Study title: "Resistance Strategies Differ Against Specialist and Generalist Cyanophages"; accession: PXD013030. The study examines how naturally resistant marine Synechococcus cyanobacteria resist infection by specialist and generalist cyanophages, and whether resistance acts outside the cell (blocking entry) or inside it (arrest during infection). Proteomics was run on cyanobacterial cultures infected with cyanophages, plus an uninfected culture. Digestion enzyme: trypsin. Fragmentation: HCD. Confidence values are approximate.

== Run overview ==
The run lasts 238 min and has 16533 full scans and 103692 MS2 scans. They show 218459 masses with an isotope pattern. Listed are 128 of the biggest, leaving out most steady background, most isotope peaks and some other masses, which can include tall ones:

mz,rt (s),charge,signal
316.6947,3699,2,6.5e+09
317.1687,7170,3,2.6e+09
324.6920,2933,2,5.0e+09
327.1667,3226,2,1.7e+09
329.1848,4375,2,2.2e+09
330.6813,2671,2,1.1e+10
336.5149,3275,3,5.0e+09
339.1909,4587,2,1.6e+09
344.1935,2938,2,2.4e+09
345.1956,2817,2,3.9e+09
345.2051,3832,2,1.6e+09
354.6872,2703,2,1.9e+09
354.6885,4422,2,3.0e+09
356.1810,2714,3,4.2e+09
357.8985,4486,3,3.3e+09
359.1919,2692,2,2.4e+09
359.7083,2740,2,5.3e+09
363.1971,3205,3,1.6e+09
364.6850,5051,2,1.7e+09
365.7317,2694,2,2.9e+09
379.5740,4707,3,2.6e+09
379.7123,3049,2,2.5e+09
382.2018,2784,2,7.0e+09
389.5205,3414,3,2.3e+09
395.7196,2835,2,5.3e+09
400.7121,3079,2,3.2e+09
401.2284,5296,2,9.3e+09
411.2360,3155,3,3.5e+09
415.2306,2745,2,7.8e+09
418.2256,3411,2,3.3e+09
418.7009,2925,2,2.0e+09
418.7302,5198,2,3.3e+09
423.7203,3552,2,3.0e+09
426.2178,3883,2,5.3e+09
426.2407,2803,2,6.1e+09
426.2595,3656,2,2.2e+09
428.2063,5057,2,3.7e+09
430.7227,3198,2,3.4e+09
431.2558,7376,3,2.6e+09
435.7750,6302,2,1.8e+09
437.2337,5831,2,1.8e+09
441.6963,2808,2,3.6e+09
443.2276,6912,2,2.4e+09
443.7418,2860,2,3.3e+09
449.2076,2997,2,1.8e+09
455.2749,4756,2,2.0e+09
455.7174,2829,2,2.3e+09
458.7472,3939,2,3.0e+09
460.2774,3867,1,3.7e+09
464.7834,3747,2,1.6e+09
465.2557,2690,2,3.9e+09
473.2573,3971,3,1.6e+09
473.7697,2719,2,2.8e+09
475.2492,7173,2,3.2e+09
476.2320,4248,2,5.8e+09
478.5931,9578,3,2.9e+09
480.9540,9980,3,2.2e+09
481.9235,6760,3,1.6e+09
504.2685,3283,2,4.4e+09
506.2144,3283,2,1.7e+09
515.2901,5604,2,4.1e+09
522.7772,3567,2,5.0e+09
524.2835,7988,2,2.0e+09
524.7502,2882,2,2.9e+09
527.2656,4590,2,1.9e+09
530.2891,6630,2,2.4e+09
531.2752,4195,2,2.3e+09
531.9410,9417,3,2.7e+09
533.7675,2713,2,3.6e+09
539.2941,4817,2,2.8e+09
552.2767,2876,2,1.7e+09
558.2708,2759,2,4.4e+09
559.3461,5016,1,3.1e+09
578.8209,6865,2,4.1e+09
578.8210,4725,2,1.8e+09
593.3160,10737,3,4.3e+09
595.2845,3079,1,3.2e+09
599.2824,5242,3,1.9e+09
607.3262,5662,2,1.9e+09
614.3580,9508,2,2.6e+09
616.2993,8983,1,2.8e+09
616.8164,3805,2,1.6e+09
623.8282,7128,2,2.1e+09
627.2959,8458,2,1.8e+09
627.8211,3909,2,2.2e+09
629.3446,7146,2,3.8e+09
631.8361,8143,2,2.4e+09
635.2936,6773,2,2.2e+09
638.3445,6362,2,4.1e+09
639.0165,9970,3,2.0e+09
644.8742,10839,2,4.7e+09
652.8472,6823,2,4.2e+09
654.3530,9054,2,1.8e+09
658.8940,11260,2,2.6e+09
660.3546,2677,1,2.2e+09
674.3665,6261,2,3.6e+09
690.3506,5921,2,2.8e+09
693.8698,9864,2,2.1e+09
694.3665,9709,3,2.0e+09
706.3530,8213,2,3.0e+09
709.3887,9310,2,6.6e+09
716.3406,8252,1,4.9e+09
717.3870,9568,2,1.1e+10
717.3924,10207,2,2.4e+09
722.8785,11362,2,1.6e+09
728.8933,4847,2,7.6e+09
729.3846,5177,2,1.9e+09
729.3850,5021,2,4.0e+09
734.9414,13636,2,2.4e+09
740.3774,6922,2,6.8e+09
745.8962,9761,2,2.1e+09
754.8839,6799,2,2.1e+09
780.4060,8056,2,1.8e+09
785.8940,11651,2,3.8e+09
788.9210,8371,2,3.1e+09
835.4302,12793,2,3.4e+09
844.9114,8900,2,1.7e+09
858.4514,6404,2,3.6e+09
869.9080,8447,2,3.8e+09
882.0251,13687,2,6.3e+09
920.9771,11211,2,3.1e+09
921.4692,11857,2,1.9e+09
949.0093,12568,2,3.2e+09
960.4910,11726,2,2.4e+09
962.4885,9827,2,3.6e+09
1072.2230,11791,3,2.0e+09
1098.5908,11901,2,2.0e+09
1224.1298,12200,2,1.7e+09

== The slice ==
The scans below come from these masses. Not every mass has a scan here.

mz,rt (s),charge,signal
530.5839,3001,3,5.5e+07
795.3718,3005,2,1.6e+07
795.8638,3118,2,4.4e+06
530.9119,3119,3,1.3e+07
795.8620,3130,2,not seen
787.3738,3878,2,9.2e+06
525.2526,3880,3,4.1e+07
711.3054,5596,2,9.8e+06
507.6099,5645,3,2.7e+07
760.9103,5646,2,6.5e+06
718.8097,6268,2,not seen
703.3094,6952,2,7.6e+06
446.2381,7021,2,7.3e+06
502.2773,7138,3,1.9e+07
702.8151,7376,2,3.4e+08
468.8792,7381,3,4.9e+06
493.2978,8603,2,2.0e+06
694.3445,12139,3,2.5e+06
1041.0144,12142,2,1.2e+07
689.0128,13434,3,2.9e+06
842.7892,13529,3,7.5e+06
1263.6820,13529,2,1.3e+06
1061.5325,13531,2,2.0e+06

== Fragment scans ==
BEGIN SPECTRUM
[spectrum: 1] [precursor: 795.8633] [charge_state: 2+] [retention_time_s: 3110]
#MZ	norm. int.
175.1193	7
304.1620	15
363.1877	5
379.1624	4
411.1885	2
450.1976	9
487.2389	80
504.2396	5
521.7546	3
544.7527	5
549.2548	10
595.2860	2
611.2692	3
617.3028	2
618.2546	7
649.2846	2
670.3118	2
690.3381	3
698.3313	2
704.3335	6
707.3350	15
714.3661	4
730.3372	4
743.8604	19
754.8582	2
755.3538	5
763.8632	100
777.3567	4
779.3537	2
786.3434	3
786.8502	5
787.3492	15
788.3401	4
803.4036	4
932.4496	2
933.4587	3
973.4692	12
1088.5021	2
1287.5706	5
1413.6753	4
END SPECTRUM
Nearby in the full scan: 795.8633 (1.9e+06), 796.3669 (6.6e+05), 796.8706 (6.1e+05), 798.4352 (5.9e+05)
Likeliest peptide: NLM(ox)QN(deam)SRPEAEER (confidence 99%)
What each peak is: y1 (175.1193); y2 (304.1620); y8²⁺ (487.2389); y4 (504.2396); y9²⁺ (544.7527); b5 (618.2546); y6 (730.3372); prec-CH4SO²⁺ (763.8632); prec-NH3²⁺ (787.3492); y8 (973.4692); y9 (1088.5021); b11 (1287.5706)

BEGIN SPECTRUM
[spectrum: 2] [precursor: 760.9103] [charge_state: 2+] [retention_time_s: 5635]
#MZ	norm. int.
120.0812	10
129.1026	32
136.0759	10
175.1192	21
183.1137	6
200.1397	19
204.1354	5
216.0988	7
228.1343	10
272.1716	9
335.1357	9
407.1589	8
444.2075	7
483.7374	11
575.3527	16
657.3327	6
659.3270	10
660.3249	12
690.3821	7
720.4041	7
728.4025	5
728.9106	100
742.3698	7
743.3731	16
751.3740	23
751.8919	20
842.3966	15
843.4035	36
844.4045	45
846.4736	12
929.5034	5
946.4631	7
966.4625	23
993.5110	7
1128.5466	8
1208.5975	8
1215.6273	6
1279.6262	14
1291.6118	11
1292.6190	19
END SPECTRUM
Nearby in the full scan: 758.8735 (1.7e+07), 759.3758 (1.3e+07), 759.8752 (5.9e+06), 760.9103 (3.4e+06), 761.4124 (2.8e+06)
Likeliest peptide: KLASQM(ox)GVDLSTVR (confidence 99%)
What each peak is: y1 (175.1192); y5 (575.3527); b6-H2O (657.3327); y6 (690.3821); prec-CH4SO²⁺ (728.9106); prec-H2O²⁺ (751.8919); y8 (846.4736); y9-CH4SO (929.5034); b9 (946.4631); y9 (993.5110); y11 (1208.5975); y12 (1279.6262)

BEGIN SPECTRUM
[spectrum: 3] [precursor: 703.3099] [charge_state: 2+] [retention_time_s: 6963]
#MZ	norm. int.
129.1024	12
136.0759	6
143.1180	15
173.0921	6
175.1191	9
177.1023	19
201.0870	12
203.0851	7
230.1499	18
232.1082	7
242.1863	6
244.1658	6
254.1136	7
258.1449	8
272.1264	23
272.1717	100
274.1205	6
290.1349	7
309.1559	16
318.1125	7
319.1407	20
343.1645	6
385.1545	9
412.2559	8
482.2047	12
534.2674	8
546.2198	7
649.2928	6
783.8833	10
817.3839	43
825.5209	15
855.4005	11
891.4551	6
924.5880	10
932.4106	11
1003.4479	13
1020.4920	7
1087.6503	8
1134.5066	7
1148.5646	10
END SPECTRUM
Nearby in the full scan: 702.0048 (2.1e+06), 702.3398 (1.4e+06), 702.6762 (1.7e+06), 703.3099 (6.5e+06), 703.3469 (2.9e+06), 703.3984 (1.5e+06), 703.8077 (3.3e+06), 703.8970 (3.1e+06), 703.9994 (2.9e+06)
Likeliest peptide: EAAMADPAN(deam)FDPR (confidence 99%)
What each peak is: a2 (173.0921); y1 (175.1191); b2 (201.0870); internal AM (203.0851); b3-H2O (254.1136); b3 (272.1264); y2 (272.1717); internal AAM (274.1205); internal MAD (318.1125); b4-H2O (385.1545); y4 (534.2674); internal PAN(deam)FD (546.2198); y5 (649.2928); y7 (817.3839); y8 (932.4106); y9 (1003.4479)

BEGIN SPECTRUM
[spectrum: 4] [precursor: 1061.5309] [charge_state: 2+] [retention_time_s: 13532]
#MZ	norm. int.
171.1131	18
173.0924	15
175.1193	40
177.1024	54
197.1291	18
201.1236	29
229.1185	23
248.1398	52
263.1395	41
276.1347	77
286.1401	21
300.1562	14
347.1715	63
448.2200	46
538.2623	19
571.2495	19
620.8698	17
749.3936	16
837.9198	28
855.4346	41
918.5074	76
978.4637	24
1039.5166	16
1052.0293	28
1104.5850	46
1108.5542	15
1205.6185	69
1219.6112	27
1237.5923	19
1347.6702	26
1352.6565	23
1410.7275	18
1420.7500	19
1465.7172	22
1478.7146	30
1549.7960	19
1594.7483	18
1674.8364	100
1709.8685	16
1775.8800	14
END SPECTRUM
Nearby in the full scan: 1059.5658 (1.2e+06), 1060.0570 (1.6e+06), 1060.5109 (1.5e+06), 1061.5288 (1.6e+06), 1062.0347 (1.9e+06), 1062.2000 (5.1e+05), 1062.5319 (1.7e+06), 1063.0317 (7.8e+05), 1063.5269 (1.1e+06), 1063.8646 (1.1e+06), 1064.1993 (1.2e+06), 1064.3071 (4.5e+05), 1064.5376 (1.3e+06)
Likeliest peptide: (cam)-FAATPVMQDWPGLIEAYR (confidence 75%)
What each peak is: internal GL (171.1131); internal AT (173.0924); y1 (175.1193); a1 (177.1024); internal PV (197.1291); a2 (248.1398); b2 (276.1347); b3 (347.1715); b4 (448.2200); y4 (538.2623); y14²⁺ (837.9198); y8 (918.5074); y9 (1104.5850); y10 (1219.6112); y11 (1347.6702); y12 (1478.7146); y14 (1674.8364); y15 (1775.8800)

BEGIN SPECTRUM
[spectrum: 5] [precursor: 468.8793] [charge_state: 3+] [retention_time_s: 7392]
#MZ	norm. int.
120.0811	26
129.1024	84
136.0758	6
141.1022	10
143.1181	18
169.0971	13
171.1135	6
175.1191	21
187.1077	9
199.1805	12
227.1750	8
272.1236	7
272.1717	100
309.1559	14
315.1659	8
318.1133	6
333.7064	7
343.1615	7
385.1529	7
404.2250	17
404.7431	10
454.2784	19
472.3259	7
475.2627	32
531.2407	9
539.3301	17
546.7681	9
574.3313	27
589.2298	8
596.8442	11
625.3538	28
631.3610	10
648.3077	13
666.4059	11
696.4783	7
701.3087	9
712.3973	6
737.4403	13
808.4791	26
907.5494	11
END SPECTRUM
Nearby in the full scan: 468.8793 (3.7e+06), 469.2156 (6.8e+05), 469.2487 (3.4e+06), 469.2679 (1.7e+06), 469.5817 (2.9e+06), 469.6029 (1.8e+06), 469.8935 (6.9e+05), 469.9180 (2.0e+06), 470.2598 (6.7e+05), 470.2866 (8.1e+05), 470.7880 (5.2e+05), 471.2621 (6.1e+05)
Relative to scan 3, this peptide measures about 0.99 Da lighter. The peaks in common include that scan's b3, y1 and y2. Shifted by that mass: scan 3's y5 to 648.3077.
Likeliest peptide: EAAMADPANFDPR (confidence 90%)
What each peak is: Imm-F (120.0811); y1 (175.1191); b3 (272.1236); y2 (272.1717); internal MAD (318.1133); b4-H2O (385.1529); b6 (589.2298); y5 (648.3077)

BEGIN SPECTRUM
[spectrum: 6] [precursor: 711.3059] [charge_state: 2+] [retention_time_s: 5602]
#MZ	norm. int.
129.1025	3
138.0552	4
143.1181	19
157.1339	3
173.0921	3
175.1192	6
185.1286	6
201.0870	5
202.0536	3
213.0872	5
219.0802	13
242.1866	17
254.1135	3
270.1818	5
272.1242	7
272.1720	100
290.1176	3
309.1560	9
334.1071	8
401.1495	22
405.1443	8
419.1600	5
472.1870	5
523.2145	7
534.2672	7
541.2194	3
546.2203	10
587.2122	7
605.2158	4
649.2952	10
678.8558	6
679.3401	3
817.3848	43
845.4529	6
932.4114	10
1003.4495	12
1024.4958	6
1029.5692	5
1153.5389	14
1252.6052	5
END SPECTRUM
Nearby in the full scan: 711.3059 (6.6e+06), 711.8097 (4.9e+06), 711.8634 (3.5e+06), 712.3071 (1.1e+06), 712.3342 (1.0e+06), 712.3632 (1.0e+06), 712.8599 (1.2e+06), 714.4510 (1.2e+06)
Compared with scan 3, this peptide measures about 15.99 Da heavier. Recurring here: that scan's b3, y1, y2, y4, y5, y7, y8 and y9.
Likeliest peptide: EAAM(ox)ADPAN(deam)FDPR (confidence 99%)
What each peak is: a2 (173.0921); y1 (175.1192); b2 (201.0870); internal DP (213.0872); internal AM(ox) (219.0802); b3-H2O (254.1135); b3 (272.1242); y2 (272.1720); internal AAM(ox) (290.1176); internal M(ox)AD (334.1071); b4-H2O (401.1495); internal AM(ox)AD (405.1443); b4 (419.1600); b5-H2O (472.1870); y4 (534.2672); internal PAN(deam)FD (546.2203); b6-H2O (587.2122); y5 (649.2952); y7 (817.3848); y8 (932.4114); y9 (1003.4495)

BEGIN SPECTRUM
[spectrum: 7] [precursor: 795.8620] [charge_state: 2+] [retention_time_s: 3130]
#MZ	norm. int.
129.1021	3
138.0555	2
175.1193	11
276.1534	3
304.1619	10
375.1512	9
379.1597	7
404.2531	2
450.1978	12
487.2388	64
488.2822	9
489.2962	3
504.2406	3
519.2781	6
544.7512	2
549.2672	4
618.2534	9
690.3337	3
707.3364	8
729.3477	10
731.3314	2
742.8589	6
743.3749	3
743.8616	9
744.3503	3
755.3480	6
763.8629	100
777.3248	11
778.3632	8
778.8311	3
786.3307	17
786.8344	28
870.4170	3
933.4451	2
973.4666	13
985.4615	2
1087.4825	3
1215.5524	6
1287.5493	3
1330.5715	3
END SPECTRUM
Likeliest peptide: NLM(ox)QN(deam)SRPEAEER (confidence 35%)
What each peak is: y1 (175.1193); y2 (304.1619); y8²⁺ (487.2388); y4 (504.2406); y9²⁺ (544.7512); b5 (618.2534); prec-CH4SO²⁺ (763.8629); y8 (973.4666); b9 (1087.4825); b11 (1287.5493)

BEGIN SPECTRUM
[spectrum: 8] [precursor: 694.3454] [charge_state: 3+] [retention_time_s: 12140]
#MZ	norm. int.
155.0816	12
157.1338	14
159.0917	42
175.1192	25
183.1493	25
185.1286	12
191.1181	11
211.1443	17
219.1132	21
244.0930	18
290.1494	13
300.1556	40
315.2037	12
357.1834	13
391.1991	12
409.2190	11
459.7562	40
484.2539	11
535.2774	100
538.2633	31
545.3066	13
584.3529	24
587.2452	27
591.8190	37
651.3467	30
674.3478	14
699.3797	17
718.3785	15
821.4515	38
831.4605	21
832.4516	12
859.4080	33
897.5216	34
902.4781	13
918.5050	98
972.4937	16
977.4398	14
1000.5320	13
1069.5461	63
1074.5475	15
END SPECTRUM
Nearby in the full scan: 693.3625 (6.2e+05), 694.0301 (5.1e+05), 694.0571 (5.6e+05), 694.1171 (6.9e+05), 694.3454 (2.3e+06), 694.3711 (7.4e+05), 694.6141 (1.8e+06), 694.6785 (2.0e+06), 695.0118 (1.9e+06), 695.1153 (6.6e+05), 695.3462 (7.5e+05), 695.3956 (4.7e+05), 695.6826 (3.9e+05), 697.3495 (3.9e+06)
Likeliest peptide: FAATPVM(ox)QDWPGLIEAYR (confidence 99%)
What each peak is: Imm-W (159.0917); y1 (175.1192); a2 (191.1181); b2 (219.1132); b3 (290.1494); b4 (391.1991); y3 (409.2190); y8²⁺ (459.7562); y4 (538.2633); y5 (651.3467); y7 (821.4515); y8 (918.5050); b9 (977.4398)

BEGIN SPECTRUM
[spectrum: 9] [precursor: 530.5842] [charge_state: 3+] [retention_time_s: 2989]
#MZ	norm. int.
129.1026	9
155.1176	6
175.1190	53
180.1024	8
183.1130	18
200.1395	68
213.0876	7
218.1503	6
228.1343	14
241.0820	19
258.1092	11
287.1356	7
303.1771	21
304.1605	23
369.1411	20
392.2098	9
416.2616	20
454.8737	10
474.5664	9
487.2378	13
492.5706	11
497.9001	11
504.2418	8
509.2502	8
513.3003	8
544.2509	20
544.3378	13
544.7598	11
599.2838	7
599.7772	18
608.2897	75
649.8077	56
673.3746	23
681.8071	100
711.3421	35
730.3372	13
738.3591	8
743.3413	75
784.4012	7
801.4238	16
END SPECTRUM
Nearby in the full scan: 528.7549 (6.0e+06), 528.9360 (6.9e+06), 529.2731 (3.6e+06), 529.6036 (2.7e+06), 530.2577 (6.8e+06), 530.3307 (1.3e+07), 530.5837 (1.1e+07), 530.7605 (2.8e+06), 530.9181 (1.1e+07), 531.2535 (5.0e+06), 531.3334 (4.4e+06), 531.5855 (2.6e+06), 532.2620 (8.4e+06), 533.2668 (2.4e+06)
Compared with scan 1, the neutral mass is about 0.98 Da lighter. The peaks in common include that scan's y1, y2, y4, y6 and y8²⁺.
Likeliest peptide: NLM(ox)QNSRPEAEER (confidence 99%)
What each peak is: y1 (175.1190); a2 (200.1395); b2 (228.1343); y2-NH3 (287.1356); y2 (304.1605); y11³⁺ (454.8737); y8²⁺ (487.2378); y12³⁺ (492.5706); y4 (504.2418); prec-CH4SO³⁺ (509.2502); y10-H2O²⁺ (599.2838); y10-NH3²⁺ (599.7772); y10²⁺ (608.2897); y11-CH4SO²⁺ (649.8077); y11²⁺ (681.8071); y6 (730.3372)

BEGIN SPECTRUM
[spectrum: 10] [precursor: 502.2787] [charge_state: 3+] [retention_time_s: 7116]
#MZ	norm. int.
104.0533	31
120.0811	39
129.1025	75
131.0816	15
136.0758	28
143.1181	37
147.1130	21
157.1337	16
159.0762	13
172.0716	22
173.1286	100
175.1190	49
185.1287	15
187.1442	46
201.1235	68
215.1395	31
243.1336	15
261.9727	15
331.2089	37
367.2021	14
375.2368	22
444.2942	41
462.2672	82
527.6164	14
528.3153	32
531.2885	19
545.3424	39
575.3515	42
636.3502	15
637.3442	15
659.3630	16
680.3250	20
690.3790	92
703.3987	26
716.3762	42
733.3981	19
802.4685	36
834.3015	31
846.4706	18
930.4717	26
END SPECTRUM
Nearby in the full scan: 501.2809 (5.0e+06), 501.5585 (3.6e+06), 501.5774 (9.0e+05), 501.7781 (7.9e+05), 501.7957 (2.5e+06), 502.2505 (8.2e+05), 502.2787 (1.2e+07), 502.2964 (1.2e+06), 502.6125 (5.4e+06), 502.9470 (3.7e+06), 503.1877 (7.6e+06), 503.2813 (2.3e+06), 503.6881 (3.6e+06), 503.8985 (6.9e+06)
Compared with scan 2, this peptide measures about 15.99 Da lighter. The peaks in common include that scan's y1, y5, y6 and y8. Shifted by that mass: scan 2's b9 to 930.4717.
Likeliest peptide: KLASQMGVDLSTVR (confidence 99%)
What each peak is: Imm-M (104.0533); y1 (175.1190); y3 (375.2368); y4 (462.2672); b5 (528.3153); y5 (575.3515); y6 (690.3790); b7 (716.3762); y8 (846.4706); b9 (930.4717)

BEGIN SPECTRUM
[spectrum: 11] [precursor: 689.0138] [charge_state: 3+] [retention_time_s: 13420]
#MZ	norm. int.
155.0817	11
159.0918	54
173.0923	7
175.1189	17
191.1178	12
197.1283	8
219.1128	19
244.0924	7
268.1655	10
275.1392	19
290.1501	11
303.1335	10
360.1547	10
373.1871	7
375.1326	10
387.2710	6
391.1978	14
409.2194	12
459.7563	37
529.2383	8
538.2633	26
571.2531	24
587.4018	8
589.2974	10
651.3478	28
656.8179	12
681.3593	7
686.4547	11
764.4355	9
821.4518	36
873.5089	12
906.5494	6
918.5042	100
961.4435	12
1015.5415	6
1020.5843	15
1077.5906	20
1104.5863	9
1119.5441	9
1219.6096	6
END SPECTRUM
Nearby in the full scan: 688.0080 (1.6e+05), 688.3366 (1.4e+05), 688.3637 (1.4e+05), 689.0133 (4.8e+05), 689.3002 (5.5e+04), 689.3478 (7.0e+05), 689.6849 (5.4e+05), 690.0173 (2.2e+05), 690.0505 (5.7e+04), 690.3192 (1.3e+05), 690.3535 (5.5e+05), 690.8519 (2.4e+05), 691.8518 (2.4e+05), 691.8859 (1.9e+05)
Against scan 8, this peptide measures about 15.99 Da lighter. Recurring here: that scan's b4, y1, y3, y4, y5, y7, y8 and y8²⁺. Moved by the same mass: scan 8's b9 to 961.4435.
Likeliest peptide: FAATPVMQDWPGLIEAYR (confidence 99%)
What each peak is: internal PG (155.0817); Imm-W (159.0918); internal AT (173.0923); y1 (175.1189); a2 (191.1178); internal PV (197.1283); b2 (219.1128); internal QD (244.0924); internal PGL (268.1655); b3 (290.1501); b4-H2O (373.1871); internal MQD (375.1326); b4 (391.1978); y3 (409.2194); y8²⁺ (459.7563); y4 (538.2633); internal PVMQD (571.2531); y5 (651.3478); y6 (764.4355); y7 (821.4518); y8 (918.5042); b9 (961.4435); y9 (1104.5863); y10 (1219.6096)

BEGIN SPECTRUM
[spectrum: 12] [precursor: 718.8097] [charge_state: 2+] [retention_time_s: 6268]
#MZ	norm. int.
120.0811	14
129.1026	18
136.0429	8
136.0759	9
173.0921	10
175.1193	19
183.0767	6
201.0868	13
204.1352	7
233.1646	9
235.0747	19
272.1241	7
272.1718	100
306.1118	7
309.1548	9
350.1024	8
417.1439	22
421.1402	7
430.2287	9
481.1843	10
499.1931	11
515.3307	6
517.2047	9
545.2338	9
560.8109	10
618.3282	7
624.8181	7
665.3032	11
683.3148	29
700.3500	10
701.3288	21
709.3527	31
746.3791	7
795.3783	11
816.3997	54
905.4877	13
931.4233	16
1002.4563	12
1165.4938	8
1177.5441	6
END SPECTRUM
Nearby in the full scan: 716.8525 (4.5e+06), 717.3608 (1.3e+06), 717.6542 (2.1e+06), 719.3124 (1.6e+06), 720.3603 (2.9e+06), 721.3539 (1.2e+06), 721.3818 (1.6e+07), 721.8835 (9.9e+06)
Relative to scan 5, the neutral mass is about 31.99 Da heavier. Recurring here: scan 5's b3, y1 and y2.
Likeliest peptide: EAAM(diox)ADPANFDPR (confidence 90%)
What each peak is: Imm-F (120.0811); a2 (173.0921); y1 (175.1193); b2-H2O (183.0767); b2 (201.0868); internal AM(diox) (235.0747); b3 (272.1241); y2 (272.1718); internal AAM(diox) (306.1118); internal M(diox)AD (350.1024); b4-H2O (417.1439); internal AM(diox)AD (421.1402); internal PANFD (545.2338); y7 (816.3997); y8 (931.4233); y9 (1002.4563); y10 (1165.4938)

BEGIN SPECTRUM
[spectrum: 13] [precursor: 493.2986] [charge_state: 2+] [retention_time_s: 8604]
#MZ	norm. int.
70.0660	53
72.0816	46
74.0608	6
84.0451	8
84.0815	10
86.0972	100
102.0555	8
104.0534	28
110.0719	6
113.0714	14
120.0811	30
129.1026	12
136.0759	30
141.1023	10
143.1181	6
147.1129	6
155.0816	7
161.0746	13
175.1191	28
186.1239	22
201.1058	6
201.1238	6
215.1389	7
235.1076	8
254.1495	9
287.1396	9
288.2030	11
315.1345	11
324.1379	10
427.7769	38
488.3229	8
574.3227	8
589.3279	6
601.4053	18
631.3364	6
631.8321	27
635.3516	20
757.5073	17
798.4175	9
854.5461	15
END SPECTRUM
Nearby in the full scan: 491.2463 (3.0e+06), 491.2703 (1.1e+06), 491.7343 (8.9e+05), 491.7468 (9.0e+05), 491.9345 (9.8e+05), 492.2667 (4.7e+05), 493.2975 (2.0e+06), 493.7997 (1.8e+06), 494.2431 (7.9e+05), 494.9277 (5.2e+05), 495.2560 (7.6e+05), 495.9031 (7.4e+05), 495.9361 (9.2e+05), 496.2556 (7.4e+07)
Likeliest peptide: MPGVLLTVR (confidence 99%)
What each peak is: Imm-P (70.0660); Imm-V (72.0816); Imm-T (74.0608); Imm-L/I (86.0972); Imm-M (104.0534); internal PG (155.0816); y1 (175.1191); a2 (201.1058); internal TV (201.1238); internal LT (215.1389); internal PGV (254.1495); y8²⁺ (427.7769); y4 (488.3229); y5 (601.4053); y8 (854.5461)

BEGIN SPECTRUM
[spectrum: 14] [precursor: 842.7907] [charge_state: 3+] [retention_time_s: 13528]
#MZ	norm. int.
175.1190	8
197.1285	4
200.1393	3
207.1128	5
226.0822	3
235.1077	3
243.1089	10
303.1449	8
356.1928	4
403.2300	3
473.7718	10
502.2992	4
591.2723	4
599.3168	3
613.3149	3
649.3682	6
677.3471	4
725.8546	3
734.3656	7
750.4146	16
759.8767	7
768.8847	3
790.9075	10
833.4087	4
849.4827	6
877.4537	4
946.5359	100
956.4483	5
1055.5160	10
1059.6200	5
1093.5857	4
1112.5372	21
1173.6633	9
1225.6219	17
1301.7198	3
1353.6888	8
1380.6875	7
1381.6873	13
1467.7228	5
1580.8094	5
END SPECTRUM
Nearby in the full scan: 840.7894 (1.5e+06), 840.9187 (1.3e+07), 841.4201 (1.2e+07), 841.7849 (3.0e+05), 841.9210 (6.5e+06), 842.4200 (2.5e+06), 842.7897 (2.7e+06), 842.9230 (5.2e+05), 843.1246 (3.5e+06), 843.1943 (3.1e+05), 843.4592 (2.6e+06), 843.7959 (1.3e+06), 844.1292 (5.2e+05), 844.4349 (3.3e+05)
Likeliest peptide: AYDQLIHDVGIQNLPVTFVLDR (confidence 90%)
What each peak is: y1 (175.1190); internal PV (197.1285); a2 (207.1128); b2 (235.1077); internal QN (243.1089); internal IQN (356.1928); y3 (403.2300); y8²⁺ (473.7718); y4 (502.2992); b5 (591.2723); b11²⁺ (613.3149); y5 (649.3682); b12²⁺ (677.3471); b13-NH3²⁺ (725.8546); b13²⁺ (734.3656); y6 (750.4146); b14²⁺ (790.9075); y7 (849.4827); y8 (946.5359); b8 (956.4483); b9 (1055.5160); y9 (1059.6200); b10 (1112.5372); y10 (1173.6633); b11 (1225.6219); y11 (1301.7198); b12 (1353.6888); b13 (1467.7228); b14 (1580.8094)

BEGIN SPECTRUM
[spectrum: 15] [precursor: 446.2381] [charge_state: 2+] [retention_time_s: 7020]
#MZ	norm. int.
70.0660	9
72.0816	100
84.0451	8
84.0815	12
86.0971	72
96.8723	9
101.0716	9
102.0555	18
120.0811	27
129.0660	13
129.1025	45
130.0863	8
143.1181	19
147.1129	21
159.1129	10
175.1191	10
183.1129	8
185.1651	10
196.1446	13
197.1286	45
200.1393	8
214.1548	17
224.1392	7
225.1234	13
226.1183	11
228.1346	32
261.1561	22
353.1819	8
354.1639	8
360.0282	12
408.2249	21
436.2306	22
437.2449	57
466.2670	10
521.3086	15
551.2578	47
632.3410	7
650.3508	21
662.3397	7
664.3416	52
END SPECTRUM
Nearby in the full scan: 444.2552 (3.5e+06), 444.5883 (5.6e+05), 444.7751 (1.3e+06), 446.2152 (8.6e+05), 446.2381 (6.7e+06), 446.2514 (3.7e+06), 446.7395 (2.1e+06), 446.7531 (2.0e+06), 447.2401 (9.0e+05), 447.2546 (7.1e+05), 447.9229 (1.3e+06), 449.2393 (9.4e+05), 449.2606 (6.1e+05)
Likeliest peptide: AGVLDFNR (confidence 98%)
What each peak is: Imm-V (72.0816); Imm-L/I (86.0971); a2 (101.0716); Imm-F (120.0811); b2 (129.0660); y1 (175.1191); a3 (200.1393); b3 (228.1346); y3 (436.2306); y4 (551.2578); y5 (664.3416)

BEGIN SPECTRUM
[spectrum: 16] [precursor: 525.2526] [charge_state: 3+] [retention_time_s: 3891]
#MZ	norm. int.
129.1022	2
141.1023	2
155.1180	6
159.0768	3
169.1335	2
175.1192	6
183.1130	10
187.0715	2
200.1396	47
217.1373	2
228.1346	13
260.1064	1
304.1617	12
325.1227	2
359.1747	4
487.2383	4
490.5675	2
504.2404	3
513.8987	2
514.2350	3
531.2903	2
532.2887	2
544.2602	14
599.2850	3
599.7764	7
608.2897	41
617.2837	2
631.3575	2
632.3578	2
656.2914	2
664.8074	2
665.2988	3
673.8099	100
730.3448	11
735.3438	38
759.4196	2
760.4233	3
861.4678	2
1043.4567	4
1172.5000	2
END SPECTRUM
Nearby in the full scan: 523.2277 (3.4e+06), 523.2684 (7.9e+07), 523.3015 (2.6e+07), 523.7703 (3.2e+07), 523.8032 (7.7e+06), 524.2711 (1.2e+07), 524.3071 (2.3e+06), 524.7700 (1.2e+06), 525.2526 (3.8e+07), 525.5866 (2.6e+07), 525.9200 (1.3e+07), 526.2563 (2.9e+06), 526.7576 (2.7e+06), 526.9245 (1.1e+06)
Relative to scan 9, this peptide measures about 15.99 Da lighter. Shared peaks include scan 9's b2, y1, y2, y4 and y10²⁺. Shifted by that mass, divided by the ion's charge: scan 9's y11²⁺ to 673.8099.
Likeliest peptide: NLMQNSRPEAEER (confidence 99%)
What each peak is: y1 (175.1192); a2 (200.1396); b2 (228.1346); internal MQ (260.1064); y2 (304.1617); b3 (359.1747); b4 (487.2383); y4 (504.2404); y9²⁺ (544.2602); y10-H2O²⁺ (599.2850); y10-NH3²⁺ (599.7764); y10²⁺ (608.2897); y11-H2O²⁺ (664.8074); y11-NH3²⁺ (665.2988); y11²⁺ (673.8099)

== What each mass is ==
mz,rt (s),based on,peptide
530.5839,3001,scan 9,NLM(ox)QNSRPEAEER
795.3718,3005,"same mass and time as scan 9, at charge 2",NLM(ox)QNSRPEAEER
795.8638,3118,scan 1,NLM(ox)QN(deam)SRPEAEER
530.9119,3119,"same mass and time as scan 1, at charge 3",NLM(ox)QN(deam)SRPEAEER
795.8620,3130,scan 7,NLM(ox)QN(deam)SRPEAEER (only a guess)
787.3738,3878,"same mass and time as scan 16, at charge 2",NLMQNSRPEAEER
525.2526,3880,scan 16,NLMQNSRPEAEER
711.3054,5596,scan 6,EAAM(ox)ADPAN(deam)FDPR
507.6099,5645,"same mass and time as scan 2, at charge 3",KLASQM(ox)GVDLSTVR
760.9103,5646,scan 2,KLASQM(ox)GVDLSTVR
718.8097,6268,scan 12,EAAM(diox)ADPANFDPR
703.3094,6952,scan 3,EAAMADPAN(deam)FDPR
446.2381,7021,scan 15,AGVLDFNR
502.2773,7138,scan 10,KLASQMGVDLSTVR
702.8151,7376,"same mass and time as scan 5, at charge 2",EAAMADPANFDPR
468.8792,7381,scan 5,EAAMADPANFDPR
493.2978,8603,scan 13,MPGVLLTVR
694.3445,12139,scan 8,FAATPVM(ox)QDWPGLIEAYR
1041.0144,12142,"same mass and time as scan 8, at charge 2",FAATPVM(ox)QDWPGLIEAYR
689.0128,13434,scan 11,FAATPVMQDWPGLIEAYR
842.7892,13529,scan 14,AYDQLIHDVGIQNLPVTFVLDR
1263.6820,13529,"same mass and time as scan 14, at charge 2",AYDQLIHDVGIQNLPVTFVLDR
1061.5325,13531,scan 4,(cam)-FAATPVMQDWPGLIEAYR (uncertain)